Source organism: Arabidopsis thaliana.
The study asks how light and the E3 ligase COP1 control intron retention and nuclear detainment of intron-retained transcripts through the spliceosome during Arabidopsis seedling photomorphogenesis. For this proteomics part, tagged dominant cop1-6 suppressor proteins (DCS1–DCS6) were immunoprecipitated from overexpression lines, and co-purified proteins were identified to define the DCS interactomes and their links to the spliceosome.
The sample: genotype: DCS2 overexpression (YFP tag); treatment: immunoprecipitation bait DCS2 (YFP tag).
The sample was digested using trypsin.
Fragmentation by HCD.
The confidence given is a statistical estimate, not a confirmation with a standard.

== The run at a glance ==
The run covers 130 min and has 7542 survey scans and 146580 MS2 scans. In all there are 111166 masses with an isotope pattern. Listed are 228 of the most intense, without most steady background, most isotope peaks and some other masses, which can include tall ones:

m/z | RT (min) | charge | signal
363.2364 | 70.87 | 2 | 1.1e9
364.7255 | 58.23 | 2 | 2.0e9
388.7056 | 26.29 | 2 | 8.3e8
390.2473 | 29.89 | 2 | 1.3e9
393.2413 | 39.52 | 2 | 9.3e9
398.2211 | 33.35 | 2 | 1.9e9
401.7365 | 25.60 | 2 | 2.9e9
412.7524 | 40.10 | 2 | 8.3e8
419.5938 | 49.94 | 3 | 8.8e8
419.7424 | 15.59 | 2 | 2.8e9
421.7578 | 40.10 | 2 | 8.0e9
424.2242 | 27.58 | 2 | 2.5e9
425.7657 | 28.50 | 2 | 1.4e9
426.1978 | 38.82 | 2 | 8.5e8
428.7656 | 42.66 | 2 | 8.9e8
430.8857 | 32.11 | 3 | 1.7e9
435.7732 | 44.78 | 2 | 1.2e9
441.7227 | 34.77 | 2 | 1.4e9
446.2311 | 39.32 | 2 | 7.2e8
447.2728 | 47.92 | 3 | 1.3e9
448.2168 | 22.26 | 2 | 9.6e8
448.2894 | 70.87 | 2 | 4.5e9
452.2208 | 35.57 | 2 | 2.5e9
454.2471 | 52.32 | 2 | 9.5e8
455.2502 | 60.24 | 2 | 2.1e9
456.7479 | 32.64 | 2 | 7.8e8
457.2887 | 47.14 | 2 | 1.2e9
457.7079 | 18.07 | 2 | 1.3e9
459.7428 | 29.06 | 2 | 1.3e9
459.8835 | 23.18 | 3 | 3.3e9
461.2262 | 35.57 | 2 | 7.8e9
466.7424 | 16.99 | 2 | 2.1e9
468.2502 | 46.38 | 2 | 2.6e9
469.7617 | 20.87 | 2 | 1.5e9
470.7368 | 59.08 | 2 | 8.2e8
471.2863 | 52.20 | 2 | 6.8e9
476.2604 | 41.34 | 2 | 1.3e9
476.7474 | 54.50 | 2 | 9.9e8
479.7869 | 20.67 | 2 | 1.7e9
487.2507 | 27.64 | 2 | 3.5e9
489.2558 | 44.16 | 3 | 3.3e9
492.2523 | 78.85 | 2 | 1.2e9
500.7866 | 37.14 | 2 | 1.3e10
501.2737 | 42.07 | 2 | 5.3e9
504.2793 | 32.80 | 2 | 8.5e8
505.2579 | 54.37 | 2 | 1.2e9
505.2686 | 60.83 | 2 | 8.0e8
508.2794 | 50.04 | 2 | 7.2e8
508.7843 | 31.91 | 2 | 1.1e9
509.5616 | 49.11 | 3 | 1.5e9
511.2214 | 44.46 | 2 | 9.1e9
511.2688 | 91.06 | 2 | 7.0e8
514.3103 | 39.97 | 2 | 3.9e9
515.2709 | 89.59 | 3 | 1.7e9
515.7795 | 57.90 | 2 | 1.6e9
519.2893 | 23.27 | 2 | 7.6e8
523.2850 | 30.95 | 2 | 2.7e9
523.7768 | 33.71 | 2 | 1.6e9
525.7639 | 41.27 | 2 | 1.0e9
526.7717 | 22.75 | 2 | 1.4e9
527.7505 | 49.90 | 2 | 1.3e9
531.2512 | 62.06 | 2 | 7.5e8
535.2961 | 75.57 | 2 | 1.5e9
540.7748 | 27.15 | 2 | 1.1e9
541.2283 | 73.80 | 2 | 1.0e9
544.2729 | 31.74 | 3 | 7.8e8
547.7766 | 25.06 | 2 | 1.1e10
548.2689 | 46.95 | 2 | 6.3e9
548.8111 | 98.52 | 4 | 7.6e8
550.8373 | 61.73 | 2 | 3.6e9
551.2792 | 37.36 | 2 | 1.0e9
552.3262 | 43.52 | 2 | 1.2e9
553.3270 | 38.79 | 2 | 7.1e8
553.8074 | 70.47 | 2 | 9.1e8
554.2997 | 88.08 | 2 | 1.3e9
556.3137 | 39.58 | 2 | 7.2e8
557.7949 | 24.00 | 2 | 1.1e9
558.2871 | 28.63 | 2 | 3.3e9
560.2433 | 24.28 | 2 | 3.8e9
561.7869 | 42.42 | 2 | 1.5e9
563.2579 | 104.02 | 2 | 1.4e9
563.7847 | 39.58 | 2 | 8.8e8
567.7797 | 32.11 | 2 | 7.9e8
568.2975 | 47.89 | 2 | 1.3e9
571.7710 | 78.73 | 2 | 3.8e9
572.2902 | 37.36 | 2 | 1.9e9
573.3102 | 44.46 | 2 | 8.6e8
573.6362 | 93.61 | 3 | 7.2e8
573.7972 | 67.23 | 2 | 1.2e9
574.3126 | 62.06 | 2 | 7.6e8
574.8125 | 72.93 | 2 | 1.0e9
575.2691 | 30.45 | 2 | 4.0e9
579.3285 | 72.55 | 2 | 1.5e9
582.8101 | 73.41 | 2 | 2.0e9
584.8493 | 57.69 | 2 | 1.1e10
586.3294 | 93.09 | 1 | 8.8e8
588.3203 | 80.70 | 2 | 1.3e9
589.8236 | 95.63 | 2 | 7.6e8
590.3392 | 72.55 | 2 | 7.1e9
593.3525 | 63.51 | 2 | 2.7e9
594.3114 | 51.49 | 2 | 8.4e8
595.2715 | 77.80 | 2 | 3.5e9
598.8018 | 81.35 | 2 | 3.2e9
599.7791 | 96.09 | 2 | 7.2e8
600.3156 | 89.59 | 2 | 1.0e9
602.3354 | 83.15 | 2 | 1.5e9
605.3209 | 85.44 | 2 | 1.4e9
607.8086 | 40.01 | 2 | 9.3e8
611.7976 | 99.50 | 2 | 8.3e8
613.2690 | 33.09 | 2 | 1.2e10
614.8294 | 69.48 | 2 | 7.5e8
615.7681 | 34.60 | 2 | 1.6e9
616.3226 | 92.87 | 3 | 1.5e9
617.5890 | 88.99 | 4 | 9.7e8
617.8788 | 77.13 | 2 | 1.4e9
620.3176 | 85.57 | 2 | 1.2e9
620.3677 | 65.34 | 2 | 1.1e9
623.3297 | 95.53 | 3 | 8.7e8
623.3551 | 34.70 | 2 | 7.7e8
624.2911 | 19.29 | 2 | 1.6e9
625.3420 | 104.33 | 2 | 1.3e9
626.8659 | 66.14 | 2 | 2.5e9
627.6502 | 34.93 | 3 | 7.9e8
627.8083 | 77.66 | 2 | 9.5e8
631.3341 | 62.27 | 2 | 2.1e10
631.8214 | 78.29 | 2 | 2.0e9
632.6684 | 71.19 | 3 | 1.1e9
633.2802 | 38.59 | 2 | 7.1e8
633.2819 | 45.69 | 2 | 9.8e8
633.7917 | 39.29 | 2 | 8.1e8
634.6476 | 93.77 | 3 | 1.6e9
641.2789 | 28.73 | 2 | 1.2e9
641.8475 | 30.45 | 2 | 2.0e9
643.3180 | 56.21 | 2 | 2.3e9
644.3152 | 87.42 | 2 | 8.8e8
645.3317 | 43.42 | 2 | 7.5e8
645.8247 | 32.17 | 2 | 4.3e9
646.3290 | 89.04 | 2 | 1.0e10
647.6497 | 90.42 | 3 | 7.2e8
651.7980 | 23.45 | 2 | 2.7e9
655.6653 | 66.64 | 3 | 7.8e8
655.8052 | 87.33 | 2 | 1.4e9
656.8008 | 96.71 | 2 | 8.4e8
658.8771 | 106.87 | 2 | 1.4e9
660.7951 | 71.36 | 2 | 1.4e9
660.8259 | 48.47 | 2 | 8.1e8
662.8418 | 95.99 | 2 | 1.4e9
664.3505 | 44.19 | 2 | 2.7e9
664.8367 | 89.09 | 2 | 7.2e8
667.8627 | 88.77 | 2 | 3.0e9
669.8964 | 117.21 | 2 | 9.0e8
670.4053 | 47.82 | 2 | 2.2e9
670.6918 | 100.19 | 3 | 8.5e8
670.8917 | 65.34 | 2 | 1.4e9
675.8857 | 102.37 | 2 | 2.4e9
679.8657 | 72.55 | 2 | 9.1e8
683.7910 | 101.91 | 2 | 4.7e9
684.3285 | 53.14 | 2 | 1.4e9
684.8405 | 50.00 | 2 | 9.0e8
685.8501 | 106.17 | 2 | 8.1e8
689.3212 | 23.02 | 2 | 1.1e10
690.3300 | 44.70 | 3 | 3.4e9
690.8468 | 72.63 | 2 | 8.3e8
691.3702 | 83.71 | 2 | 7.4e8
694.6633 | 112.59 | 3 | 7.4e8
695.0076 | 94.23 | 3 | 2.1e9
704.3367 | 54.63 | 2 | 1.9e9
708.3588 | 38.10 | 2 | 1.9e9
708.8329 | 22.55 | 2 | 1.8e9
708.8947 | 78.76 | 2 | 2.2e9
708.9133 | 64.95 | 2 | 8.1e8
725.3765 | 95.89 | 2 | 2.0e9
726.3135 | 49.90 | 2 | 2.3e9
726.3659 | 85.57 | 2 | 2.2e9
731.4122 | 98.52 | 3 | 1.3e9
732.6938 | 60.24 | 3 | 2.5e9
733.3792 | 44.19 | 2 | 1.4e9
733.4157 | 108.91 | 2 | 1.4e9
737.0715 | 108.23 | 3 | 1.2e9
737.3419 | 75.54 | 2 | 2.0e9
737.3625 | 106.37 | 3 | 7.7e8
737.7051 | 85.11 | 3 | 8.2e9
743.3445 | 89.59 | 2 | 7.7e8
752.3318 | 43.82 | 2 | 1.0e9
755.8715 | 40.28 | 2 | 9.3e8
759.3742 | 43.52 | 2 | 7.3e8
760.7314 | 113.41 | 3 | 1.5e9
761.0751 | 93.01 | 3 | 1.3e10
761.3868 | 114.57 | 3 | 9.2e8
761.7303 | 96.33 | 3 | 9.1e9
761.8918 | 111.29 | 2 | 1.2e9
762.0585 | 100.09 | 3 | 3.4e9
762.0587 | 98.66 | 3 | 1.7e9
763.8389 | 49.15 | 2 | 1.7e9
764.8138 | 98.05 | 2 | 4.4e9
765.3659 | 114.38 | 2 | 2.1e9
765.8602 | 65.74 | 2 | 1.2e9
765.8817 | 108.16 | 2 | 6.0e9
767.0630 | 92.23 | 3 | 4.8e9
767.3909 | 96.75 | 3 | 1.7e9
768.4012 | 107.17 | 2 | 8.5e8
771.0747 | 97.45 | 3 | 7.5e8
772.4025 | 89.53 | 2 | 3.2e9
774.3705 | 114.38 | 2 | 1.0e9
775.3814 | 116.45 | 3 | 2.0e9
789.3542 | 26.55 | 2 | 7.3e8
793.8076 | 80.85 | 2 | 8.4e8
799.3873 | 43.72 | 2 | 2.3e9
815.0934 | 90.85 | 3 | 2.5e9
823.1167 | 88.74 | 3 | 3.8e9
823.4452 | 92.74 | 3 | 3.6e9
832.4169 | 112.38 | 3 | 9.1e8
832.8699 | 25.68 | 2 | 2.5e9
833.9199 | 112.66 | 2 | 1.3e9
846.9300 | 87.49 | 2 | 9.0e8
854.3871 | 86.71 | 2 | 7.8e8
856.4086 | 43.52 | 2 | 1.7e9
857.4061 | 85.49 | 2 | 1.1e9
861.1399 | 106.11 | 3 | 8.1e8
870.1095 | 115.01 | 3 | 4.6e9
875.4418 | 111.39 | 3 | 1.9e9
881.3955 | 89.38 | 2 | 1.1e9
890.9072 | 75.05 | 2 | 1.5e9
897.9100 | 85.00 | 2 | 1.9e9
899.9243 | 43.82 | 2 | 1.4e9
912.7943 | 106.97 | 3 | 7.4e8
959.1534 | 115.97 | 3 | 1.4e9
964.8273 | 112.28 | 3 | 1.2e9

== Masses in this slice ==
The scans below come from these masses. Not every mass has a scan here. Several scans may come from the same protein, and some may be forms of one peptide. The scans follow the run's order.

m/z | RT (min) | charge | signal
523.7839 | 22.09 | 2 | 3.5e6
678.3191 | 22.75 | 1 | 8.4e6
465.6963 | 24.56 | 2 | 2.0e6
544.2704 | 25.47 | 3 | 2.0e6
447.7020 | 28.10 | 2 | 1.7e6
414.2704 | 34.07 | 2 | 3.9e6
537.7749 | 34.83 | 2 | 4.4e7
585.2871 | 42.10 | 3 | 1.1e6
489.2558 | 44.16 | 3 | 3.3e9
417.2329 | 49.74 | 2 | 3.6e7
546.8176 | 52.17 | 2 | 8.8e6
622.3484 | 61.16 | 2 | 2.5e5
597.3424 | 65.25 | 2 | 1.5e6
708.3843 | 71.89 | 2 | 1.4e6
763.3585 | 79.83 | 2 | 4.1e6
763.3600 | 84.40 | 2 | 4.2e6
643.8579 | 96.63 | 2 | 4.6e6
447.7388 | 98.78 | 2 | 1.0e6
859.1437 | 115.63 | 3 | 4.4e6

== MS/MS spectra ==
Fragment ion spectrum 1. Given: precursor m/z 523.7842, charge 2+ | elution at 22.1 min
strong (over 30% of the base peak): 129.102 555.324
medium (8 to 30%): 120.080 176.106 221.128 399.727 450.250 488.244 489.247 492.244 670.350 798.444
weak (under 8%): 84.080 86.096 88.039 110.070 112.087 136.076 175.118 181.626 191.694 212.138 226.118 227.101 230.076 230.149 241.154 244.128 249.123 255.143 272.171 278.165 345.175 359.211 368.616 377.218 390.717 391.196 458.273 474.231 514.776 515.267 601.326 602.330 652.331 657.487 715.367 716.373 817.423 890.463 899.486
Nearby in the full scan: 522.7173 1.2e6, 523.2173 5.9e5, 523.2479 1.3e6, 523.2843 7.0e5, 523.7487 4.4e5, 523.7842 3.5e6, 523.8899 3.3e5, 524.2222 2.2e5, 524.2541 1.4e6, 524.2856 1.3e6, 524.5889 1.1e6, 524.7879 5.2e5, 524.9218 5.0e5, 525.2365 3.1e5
Assignments:
175.118	y1 +R
272.171	y2 +P
458.273	y4 +SV
555.324	y5 +P
278.165	y5 2+
670.350	y6 +D
798.444	y7 +K
399.727	y7 2+
899.486	y8 +T
450.250	y8 2+
249.123	b2 +FT
377.218	b3 +K
492.244	b4 +D
255.143	y2-NH3
390.717	y7-H2O 2+
474.231	b4-H2O
221.128	a2
514.776	p-H2O 2+
515.267	p-NH3 2+
212.138	int. TK-H2O
230.149	int. TK
244.128	int. KD
345.175	int. TKD
84.080	Imm-K-NH3
88.039	Imm-D
112.087	Imm-R-NH3
120.080	Imm-F
Putative IDs:
#1 FTKDPSVPR	99%

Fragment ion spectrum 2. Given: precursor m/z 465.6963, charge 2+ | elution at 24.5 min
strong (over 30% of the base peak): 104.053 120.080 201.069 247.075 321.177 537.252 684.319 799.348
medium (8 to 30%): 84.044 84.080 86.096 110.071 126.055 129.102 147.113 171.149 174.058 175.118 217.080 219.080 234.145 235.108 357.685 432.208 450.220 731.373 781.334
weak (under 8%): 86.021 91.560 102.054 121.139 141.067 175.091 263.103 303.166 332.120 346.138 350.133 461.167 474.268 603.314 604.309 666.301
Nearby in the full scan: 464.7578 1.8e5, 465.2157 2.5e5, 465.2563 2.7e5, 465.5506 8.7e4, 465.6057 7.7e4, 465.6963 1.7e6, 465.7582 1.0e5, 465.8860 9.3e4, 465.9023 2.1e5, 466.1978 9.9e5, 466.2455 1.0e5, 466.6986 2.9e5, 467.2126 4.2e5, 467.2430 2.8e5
Assignments:
147.113	y1 +K
234.145	y2 +S
321.177	y3 +S
450.220	y4 +E
537.252	y5 +S
684.319	y6 +F
799.348	y7 +D
247.075	b2 +MD
129.102	y1-H2O
303.166	y3-H2O
432.208	y4-H2O
781.334	y7-H2O
219.080	a2
217.080	int. SE
235.108	int. FS
263.103	int. DF
350.133	int. DFS
84.044	Imm-E-H2O
84.080	Imm-K-NH3
102.054	Imm-E
104.053	Imm-M
120.080	Imm-F
Putative IDs:
#1 MDFSESSK	99%

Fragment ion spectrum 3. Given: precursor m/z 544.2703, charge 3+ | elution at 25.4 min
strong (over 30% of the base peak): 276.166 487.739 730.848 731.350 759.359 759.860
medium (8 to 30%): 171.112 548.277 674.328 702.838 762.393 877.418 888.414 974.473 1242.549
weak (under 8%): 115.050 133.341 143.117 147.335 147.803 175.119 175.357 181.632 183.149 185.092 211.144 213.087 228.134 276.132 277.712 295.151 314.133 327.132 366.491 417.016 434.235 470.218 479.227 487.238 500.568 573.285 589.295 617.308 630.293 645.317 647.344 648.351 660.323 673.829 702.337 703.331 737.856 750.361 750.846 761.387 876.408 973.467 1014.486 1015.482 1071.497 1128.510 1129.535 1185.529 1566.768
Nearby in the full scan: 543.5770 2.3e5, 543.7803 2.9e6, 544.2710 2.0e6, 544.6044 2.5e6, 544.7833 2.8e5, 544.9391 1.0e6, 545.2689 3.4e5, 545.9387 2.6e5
Assignments:
175.119	y1 +R
276.166	y2 +T
589.295	y5 +PTD
295.151	y5 2+
573.285	y10 2+
645.317	y12 2+ +GS
673.829	y13 2+ +G
702.337	y14 2+ +G
730.848	y15 2+ +G
759.359	y16 2+ +G
171.112	b2 +LG
228.134	b3 +G
750.846	y16-NH3 2+
143.117	a2
314.133	int. PTD
674.328	y13 2+ M+1
702.838	y14 2+ M+1
731.350	y15 2+ M+1
759.860	y16 2+ M+1
Putative IDs:
#1 LGGGGGSTRPMAPTDTR	99%
Probably co-isolated: IPDNVNSATR, charge 2, m/z 543.78; its peaks: b2 211.144, y4 434.235, y5 548.277, y6 647.344, y7 761.387, y9 973.467

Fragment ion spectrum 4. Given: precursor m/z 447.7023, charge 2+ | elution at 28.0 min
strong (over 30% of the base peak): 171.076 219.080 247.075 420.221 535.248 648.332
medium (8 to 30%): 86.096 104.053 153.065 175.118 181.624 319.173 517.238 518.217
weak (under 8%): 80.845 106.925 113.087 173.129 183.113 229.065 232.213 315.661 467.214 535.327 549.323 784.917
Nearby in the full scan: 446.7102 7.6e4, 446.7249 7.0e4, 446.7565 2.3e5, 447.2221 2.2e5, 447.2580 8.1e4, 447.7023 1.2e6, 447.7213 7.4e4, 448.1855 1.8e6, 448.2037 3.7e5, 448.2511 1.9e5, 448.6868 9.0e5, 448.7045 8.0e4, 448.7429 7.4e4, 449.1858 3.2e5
Assignments:
175.118	y1 +R
319.173	y3 +GS
420.221	y4 +T
535.248	y5 +D
648.332	y6 +L
247.075	b2 +DM
517.238	y5-H2O
518.217	y5-NH3
315.661	y6-H2O 2+
229.065	b2-H2O
219.080	a2
86.096	Imm-L/I
104.053	Imm-M
Putative IDs:
#1 DMLDTGSR	99%

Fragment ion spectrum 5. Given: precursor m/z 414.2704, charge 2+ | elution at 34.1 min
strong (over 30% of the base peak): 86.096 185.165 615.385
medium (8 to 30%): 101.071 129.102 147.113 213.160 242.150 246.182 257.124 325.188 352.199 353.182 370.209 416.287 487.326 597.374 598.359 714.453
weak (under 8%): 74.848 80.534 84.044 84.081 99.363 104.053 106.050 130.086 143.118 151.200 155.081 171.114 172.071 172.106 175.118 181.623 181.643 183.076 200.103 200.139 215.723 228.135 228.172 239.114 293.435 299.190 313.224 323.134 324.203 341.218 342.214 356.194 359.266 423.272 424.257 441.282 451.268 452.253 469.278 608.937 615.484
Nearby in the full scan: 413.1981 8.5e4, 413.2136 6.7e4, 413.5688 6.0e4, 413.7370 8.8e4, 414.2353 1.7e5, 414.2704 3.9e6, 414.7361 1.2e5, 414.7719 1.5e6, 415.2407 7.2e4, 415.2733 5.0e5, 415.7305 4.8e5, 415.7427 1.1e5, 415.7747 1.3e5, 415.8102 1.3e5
Assignments:
147.113	y1 +K
246.182	y2 +V
359.266	y3 +L
416.287	y4 +G
487.326	y5 +A
615.385	y6 +Q
714.453	y7 +V
213.160	b2 +LV
341.218	b3 +Q
469.278	b5 +AG
129.102	y1-H2O
130.086	y1-NH3
228.172	y2-H2O
598.359	y6-NH3
451.268	b5-H2O
452.253	b5-NH3
185.165	a2
313.224	a3
441.282	a5
143.118	int. GL-CO
171.114	int. GL
200.103	int. QA
200.139	int. VQ-CO
228.135	int. VQ
242.150	int. AGL
257.124	int. QAG
356.194	int. VQAG
370.209	int. QAGL
84.044	Imm-Q-NH3
84.081	Imm-K-NH3
86.096	Imm-L/I
101.071	Imm-Q
Putative IDs:
#1 LVQAGLVK	70%
#2 IVQLQVK	15%
#3 VIQQIVK	10%

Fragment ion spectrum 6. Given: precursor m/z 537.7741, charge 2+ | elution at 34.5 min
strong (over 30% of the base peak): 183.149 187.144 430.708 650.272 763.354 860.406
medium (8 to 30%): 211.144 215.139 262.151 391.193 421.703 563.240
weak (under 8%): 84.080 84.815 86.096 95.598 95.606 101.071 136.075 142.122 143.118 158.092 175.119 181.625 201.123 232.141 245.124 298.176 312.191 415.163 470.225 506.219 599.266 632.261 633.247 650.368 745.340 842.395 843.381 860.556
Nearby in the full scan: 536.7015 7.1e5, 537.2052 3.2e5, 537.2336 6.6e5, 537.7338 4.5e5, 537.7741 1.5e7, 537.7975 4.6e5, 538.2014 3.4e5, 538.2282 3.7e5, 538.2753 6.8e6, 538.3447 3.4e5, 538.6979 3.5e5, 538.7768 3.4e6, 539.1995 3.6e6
Assignments:
175.119	y1 +R
262.151	y2 +S
391.193	y3 +E
506.219	y4 +D
563.240	y5 +G
650.272	y6 +S
763.354	y7 +L
860.406	y8 +P
430.708	y8 2+
215.139	b2 +TL
312.191	b3 +P
158.092	y1-NH3
245.124	y2-NH3
632.261	y6-H2O
633.247	y6-NH3
745.340	y7-H2O
842.395	y8-H2O
843.381	y8-NH3
421.703	y8-H2O 2+
187.144	a2
183.149	int. LP-CO
201.123	int. LS
211.144	int. LP
298.176	int. PLS
470.225	int. PLSGD
599.266	int. PLSGDE
86.096	Imm-L/I
Putative IDs:
#1 TLPLSGDESR	99%

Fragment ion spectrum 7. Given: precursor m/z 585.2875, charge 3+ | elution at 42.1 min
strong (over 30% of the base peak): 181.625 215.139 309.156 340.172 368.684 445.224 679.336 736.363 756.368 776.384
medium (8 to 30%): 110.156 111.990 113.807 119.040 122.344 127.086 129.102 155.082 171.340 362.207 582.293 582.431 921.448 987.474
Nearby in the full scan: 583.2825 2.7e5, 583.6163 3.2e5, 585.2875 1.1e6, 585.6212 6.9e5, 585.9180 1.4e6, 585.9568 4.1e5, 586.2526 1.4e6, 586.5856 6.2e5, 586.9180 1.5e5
Assignments:
362.207	y3 +TNK
582.293	y5 +GY
679.336	y6 +P
340.172	y6 2+
736.363	y7 +G
368.684	y7 2+
921.448	y9 +GQ
756.368	y16 2+
129.102	y1-H2O
215.139	a2
127.086	int. PG-CO
155.082	int. PG
309.156	int. PGPG
Putative IDs:
#1 ELPGPGPGQGQGPGYTNK	90%

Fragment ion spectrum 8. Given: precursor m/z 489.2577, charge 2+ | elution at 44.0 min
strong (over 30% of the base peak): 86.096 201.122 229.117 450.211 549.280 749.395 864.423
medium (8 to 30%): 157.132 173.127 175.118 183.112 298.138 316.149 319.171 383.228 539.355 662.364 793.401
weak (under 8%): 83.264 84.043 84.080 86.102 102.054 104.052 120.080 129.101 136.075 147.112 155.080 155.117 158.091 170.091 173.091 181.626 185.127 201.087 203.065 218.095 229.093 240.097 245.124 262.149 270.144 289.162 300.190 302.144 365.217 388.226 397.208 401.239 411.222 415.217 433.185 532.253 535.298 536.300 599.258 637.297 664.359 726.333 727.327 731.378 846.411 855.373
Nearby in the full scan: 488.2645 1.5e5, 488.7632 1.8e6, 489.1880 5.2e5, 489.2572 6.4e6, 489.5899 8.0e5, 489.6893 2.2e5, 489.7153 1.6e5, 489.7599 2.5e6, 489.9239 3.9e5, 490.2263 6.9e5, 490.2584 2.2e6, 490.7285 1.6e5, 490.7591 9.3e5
Assignments:
175.118	y1 +R
262.149	y2 +S
319.171	y3 +G
450.211	y4 +M
549.280	y5 +V
662.364	y6 +I
749.395	y7 +S
864.423	y8 +D
229.117	b2 +LD
316.149	b3 +S
158.091	y1-NH3
245.124	y2-NH3
302.144	y3-NH3
433.185	y4-NH3
532.253	y5-NH3
731.378	y7-H2O
846.411	y8-H2O
298.138	b3-H2O
411.222	b4-H2O
201.122	a2
203.065	int. DS
300.190	int. SIV
415.217	int. DSIV
86.096	Imm-L/I
104.052	Imm-M
Putative IDs:
#1 LDSIVMGSR	99%

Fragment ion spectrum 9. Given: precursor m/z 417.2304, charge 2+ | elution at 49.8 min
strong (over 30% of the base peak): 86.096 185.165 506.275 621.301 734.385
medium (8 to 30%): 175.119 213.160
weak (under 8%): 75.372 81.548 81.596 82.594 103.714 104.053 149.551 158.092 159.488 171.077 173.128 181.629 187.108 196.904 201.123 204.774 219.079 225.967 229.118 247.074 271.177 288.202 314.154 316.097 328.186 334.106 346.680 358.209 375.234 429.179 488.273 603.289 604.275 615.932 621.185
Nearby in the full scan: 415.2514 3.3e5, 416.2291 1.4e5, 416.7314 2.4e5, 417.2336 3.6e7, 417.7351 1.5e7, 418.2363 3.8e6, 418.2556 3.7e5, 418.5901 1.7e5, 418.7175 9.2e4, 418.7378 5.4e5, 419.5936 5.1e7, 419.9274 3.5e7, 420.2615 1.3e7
Assignments:
175.119	y1 +R
288.202	y2 +I
375.234	y3 +S
506.275	y4 +M
621.301	y5 +D
734.385	y6 +L
213.160	b2 +VL
328.186	b3 +D
158.092	y1-NH3
271.177	y2-NH3
358.209	y3-NH3
603.289	y5-H2O
604.275	y5-NH3
185.165	a2
173.128	int. SI-CO
201.123	int. SI
219.079	int. MS
229.118	int. LD
247.074	int. DM
316.097	int. DMS-H2O
334.106	int. DMS
86.096	Imm-L/I
104.053	Imm-M
Putative IDs:
#1 VLDMSIR	99%

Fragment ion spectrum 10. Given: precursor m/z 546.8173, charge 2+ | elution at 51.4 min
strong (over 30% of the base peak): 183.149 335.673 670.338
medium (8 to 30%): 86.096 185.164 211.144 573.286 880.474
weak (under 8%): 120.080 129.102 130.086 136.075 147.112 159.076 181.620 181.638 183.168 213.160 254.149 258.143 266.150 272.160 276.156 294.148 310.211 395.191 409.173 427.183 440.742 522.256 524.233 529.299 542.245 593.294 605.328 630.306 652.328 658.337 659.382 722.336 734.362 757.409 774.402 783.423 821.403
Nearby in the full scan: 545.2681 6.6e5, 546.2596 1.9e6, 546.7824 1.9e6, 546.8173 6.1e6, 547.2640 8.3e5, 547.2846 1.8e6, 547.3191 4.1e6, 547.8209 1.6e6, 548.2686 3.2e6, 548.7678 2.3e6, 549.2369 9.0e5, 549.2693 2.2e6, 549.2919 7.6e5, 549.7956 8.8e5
Assignments:
147.112	y1 +K
276.156	y2 +E
573.286	y5 +PAE
670.338	y6 +P
335.673	y6 2+
783.423	y7 +L
880.474	y8 +P
440.742	y8 2+
213.160	b2 +VI
310.211	b3 +P
129.102	y1-H2O
130.086	y1-NH3
258.143	y2-H2O
652.328	y6-H2O
185.164	a2
183.149	int. IP-CO
211.144	int. IP
266.150	int. PPA
395.191	int. PPAE
427.183	int. PAEE
524.233	int. PPAEE
605.328	int. PLPPAE
86.096	Imm-L/I
Putative IDs:
#1 VIPLPPAEEK	99%

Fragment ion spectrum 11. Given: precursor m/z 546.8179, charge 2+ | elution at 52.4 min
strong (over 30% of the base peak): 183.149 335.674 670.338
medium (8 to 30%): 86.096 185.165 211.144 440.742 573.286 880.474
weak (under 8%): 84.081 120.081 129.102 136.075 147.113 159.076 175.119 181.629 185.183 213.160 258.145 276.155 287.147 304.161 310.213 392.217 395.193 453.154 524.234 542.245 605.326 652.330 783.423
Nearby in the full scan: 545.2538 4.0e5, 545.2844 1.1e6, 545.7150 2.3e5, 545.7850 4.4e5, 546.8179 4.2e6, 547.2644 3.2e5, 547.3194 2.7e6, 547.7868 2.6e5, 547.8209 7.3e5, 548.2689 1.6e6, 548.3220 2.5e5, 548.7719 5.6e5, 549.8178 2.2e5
Same precursor as scan 10. Shared peaks include that scan's y1, y2, y5, y6, y6 2+, y7, y8 and y8 2+.
Assignments:
147.113	y1 +K
276.155	y2 +E
573.286	y5 +PAE
287.147	y5 2+
670.338	y6 +P
335.674	y6 2+
783.423	y7 +L
392.217	y7 2+
880.474	y8 +P
440.742	y8 2+
213.160	b2 +VI
310.213	b3 +P
129.102	y1-H2O
258.145	y2-H2O
652.330	y6-H2O
185.165	a2
183.149	int. IP-CO
211.144	int. IP
395.193	int. PPAE
524.234	int. PPAEE
605.326	int. PLPPAE
84.081	Imm-K-NH3
86.096	Imm-L/I
Putative IDs:
#1 VIPLPPAEEK	99%

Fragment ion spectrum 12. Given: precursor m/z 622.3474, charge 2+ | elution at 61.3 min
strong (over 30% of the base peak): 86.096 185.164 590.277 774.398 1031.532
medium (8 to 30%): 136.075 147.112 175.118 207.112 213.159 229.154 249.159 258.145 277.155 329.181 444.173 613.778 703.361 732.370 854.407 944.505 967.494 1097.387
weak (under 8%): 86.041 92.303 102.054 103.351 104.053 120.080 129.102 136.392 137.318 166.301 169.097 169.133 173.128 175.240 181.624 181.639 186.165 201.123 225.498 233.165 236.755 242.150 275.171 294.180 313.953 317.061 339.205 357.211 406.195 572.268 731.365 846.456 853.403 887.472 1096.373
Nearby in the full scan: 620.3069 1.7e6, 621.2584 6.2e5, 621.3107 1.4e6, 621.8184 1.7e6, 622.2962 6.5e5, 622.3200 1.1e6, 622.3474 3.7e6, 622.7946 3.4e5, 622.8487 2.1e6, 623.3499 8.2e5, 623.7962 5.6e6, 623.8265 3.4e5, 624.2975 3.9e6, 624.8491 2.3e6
Assignments:
147.112	y1 +K
406.195	y4 +GSD
590.277	y6 +PS
703.361	y7 +L
774.398	y8 +A
887.472	y9 +I
944.505	y10 +G
1031.532	y11 +S
213.159	b2 +LV
357.211	b4 +SG
129.102	y1-H2O
572.268	y6-H2O
339.205	b4-H2O
185.164	a2
242.150	int. GIA
258.145	int. SGI
329.181	int. SGIA
444.173	int. PSGSD
86.096	Imm-L/I
Putative IDs:
#1 LVSGIALPSGSDK	99%

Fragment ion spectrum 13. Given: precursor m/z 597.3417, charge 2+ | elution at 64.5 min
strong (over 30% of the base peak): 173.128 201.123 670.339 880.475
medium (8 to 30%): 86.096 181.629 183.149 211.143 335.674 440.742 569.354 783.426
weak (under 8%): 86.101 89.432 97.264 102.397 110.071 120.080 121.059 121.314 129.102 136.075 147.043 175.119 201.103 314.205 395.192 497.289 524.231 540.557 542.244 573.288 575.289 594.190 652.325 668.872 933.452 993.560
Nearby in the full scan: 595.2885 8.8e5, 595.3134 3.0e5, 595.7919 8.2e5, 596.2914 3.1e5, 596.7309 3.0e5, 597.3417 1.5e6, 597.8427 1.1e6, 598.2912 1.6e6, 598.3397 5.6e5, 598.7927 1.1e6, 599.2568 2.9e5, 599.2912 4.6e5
Compared with scan 11, this peptide measures about 101.05 Da heavier. The peaks in common include that scan's y5, y6, y6 2+, y7, y8 and y8 2+. Moved by the same mass: scan 11's b2 to 314.205 (b3 here).
Assignments:
573.288	y5
670.339	y6 +P
335.674	y6 2+
783.426	y7 +L
880.475	y8 +P
440.742	y8 2+
993.560	y9 +I
497.289	y9 2+
201.123	b2 +TV
314.205	b3 +I
129.102	y1-H2O
652.325	y6-H2O
173.128	a2
183.149	int. IP-CO
211.143	int. IP
395.192	int. PPAE
524.231	int. PPAEE
86.096	Imm-L/I
Putative IDs:
#1 TVIPLPPAEEK	99%

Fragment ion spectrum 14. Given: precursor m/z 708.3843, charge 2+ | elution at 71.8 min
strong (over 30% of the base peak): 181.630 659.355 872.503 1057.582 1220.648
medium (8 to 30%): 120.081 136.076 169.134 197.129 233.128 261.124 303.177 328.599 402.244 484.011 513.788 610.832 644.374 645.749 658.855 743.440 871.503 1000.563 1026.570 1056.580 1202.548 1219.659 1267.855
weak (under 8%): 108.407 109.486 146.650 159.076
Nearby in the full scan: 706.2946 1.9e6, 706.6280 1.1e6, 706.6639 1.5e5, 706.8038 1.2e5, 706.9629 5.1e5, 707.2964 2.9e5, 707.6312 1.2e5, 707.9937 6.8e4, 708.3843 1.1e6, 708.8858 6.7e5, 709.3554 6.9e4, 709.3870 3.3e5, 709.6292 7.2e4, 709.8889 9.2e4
Assignments:
303.177	y3 +AGR
402.244	y4 +V
644.374	y6 +EL
743.440	y7 +V
871.503	y9 +GA
1056.580	y11 +GQ
658.855	y13 2+ +PY
197.129	b2 +VP
169.134	a2
136.076	Imm-Y
Putative IDs:
#1 VPYGQGAVELVAGR	99%

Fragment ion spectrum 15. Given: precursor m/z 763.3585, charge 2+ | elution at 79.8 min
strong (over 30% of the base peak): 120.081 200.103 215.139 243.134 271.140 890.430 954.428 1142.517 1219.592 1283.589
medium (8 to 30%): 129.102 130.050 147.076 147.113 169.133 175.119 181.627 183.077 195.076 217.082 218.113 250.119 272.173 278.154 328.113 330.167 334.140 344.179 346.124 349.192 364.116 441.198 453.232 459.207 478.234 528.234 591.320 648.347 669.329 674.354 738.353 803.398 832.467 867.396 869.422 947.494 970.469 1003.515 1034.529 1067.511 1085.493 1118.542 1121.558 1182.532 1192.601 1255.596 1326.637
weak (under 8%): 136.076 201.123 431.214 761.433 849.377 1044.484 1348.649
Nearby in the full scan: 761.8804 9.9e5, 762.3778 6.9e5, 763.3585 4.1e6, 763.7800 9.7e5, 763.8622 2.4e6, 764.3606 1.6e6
Assignments:
147.113	y1 +K
278.154	y2 +M
349.192	y3 +A
478.234	y4 +E
591.320	y5 +I
738.353	y6 +M[Oxidation]
867.396	y7 +E
954.428	y8 +S
1067.511	y9 +L
1182.532	y10 +D
1283.589	y11 +T
243.134	b2 +IE
344.179	b3 +T
459.207	b4 +D
129.102	y1-H2O
674.354	y6-CH4SO
803.398	y7-CH4SO
849.377	y7-H2O
890.430	y8-CH4SO
1003.515	y9-CH4SO
1118.542	y10-CH4SO
1219.592	y11-CH4SO
441.198	b4-H2O
215.139	a2
431.214	a4
201.123	int. LS
217.082	int. TD
328.113	int. ETD-H2O
330.167	int. TDL
346.124	int. ETD
364.116	int. SEM[Oxidation]
Putative IDs:
#1 IETDLSEM[Oxidation]IEAMK	99%
Probably co-isolated: AQALGDTSSLEFMR, charge 2, m/z 763.37; its peaks: y1 175.119, b2 200.103, b3 271.140, y3 453.232, y7 869.422, y8 970.469, y9 1085.493, y10 1142.517, y11 1255.596, y12 1326.637

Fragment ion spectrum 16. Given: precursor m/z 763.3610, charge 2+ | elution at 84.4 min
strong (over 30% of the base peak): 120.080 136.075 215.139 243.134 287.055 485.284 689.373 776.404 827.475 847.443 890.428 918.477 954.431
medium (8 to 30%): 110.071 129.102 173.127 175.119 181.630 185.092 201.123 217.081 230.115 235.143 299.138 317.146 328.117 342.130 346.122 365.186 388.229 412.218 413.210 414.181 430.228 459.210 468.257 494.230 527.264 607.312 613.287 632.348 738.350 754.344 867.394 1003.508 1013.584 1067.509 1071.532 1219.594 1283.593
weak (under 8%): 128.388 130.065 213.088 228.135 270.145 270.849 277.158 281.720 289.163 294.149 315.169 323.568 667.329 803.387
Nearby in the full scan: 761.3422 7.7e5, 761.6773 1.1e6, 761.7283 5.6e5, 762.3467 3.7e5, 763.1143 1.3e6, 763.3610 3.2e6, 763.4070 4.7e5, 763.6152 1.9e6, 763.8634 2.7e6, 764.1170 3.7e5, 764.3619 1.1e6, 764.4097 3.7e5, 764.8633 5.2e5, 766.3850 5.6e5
The same precursor as scan 15, but 5 min later. A modification may sit on another residue here, which would move the fragments between the two sites. The peaks in common include scan 15's b2, b4, y6, y7, y8, y9 and y11.
Assignments:
294.149	y2 +M[Oxidation]K
365.186	y3 +A
494.230	y4 +E
607.312	y5 +I
738.350	y6 +M
867.394	y7 +E
954.431	y8 +S
1067.509	y9 +L
1283.593	y11 +TD
243.134	b2 +IE
459.210	b4 +TD
129.102	y1-H2O
430.228	y4-CH4SO
890.428	y8-CH4SO
1219.594	y11-CH4SO
215.139	a2
328.117	int. ETD-H2O
346.122	int. ETD
Putative IDs:
#1 IETDLSEMIEAM[Oxidation]K	99%

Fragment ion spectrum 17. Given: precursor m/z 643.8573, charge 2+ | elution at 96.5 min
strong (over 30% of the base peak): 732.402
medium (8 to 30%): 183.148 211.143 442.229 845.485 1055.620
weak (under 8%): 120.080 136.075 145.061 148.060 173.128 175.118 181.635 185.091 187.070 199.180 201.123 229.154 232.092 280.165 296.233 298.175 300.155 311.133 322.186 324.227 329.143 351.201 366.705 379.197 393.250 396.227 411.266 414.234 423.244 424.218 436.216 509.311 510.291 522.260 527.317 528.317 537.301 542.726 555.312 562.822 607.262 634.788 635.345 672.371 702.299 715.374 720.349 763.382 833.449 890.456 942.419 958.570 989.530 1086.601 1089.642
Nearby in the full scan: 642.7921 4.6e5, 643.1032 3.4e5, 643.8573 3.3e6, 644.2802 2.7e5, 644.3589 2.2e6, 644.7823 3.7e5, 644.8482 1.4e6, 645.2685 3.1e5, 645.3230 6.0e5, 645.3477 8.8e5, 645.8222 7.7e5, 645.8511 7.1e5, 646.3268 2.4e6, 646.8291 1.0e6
Assignments:
175.118	y1 +R
322.186	y2 +F
522.260	y4 +AE
635.345	y5 +L
732.402	y6 +P
366.705	y6 2+
845.485	y7 +I
423.244	y7 2+
958.570	y8 +L
1055.620	y9 +P
528.317	y9 2+
145.061	b2 +SG
232.092	b3 +S
329.143	b4 +P
442.229	b5 +L
555.312	b6 +I
715.374	y6-NH3
562.822	y10-H2O 2+
311.133	b4-H2O
424.218	b5-H2O
537.301	b6-H2O
414.234	a5
527.317	a6
183.148	int. PL-CO
185.091	int. SP
211.143	int. PL
280.165	int. SPL-H2O
298.175	int. SPL
324.227	int. PLI
120.080	Imm-F
Putative IDs:
#1 SGSPLIPLAEFR	99%

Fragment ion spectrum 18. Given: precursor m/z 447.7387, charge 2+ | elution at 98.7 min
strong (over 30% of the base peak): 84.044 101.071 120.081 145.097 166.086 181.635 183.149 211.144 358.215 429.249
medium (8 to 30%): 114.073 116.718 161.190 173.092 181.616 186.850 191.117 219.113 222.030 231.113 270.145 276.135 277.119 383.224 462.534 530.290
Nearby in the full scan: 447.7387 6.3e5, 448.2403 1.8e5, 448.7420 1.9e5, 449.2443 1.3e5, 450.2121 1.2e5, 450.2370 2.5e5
Assignments:
166.086	y1 +F
173.092	b2 +TA
270.145	b3 +P
383.224	b4 +I
530.290	b5 +F
276.135	y2-H2O
277.119	y2-NH3
145.097	a2
183.149	int. PI-CO
191.117	int. FA-CO
211.144	int. PI
219.113	int. FA
358.215	int. PIF
429.249	int. APIF
84.044	Imm-Q-NH3
101.071	Imm-Q
120.081	Imm-F
Putative IDs:
#1 TAPIFAQF	98%

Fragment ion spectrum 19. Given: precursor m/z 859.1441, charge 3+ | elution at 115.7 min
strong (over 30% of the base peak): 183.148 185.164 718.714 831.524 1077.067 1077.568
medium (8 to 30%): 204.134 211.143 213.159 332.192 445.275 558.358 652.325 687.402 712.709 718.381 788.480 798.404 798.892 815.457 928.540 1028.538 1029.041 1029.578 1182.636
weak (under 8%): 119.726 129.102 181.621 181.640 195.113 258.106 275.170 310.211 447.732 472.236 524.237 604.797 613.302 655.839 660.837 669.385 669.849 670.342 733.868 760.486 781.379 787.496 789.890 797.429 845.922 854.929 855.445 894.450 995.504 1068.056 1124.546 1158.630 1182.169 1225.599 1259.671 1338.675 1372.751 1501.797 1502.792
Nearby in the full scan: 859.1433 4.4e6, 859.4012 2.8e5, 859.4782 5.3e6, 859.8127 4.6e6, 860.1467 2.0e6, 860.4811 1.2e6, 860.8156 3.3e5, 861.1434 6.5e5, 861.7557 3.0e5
Relative to scan 11, this peptide measures about 1482.79 Da heavier. Recurring here: that scan's b2 and b3. Shifted by that mass, divided by the ion's charge: that scan's y5 2+ to 1028.538 (y19 2+ here), y6 2+ to 1077.067 (y20 2+ here).
Assignments:
204.134	y2 +GK
275.170	y3 +A
332.192	y4 +G
445.275	y5 +I
558.358	y6 +I
687.402	y7 +E
815.457	y8 +Q
928.540	y9 +L
1029.578	y10 +T
1158.630	y11 +E
1259.671	y12 +T
1372.751	y13 +L
1501.797	y14 +E
1028.538	y19 2+
1077.067	y20 2+ +P
213.159	b2 +VI
310.211	b3 +P
129.102	y1-H2O
669.385	y7-H2O
1068.056	y20-H2O 2+
185.164	a2
472.236	int. ETLQ
652.325	int. PPAEEK
1077.568	y20 2+ M+1
1502.792	y14 M+1
Putative IDs:
#1 VIPLPPAEEKELTETLQEIIGAGK	99%

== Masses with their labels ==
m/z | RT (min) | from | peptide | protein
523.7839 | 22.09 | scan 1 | FTKDPSVPR | At5g13450
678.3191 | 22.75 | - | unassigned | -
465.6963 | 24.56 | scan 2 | MDFSESSK | hypothetical protein (A0A384LEC5)
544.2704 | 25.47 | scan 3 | LGGGGGSTRPMAPTDTR | ZFWD2
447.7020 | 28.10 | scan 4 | DMLDTGSR | hypothetical protein (A0A384LEC5)
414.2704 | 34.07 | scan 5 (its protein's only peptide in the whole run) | LVQAGLVK (uncertain) | At4g27130 (or a close relative), if the peptide is right (rests on one peptide)
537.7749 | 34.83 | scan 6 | TLPLSGDESR | hypothetical protein (A0A384LEC5)
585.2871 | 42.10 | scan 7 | ELPGPGPGQGQGPGYTNK | ZFWD2
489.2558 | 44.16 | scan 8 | LDSIVMGSR | hypothetical protein (A0A384LEC5)
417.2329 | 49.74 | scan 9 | VLDMSIR | At5g13450
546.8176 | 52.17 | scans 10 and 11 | VIPLPPAEEK | At5g13450
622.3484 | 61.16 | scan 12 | LVSGIALPSGSDK | ZFWD2
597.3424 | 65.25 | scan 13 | TVIPLPPAEEK | At5g13450
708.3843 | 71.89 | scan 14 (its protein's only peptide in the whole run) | VPYGQGAVELVAGR | TEB (rests on one peptide)
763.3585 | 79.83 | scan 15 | IETDLSEM[Oxidation]IEAMK | At5g13450
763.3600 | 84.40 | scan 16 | IETDLSEMIEAM[Oxidation]K | At5g13450
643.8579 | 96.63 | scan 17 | SGSPLIPLAEFR | hypothetical protein (A0A384LEC5)
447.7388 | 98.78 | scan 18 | TAPIFAQF | At5g13450
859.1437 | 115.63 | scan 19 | VIPLPPAEEKELTETLQEIIGAGK | At5g13450

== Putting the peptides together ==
- Scans 1, 9, 10, 11, 13, 15, 16, 18 and 19: 7 peptides of ATP synthase subunit O, mitochondrial (At5g13450, Q96251). These scans cover residues 77-105, 165-189 and 213-219 of its 238 residues.
- Scans 2, 4, 6, 8 and 17: 5 peptides of hypothetical protein (AXX17_At3g48390, A0A384LEC5). These scans cover residues 11-18, 40-49, 56-67, 85-92 and 120-128 of its 160 residues.
- Scans 3, 7 and 12: 3 peptides of Zinc finger CCCH domain-containing protein 63 (ZFWD2, Q9FNZ1). These scans cover residues 16-32, 55-72 and 153-165 of its 443 residues.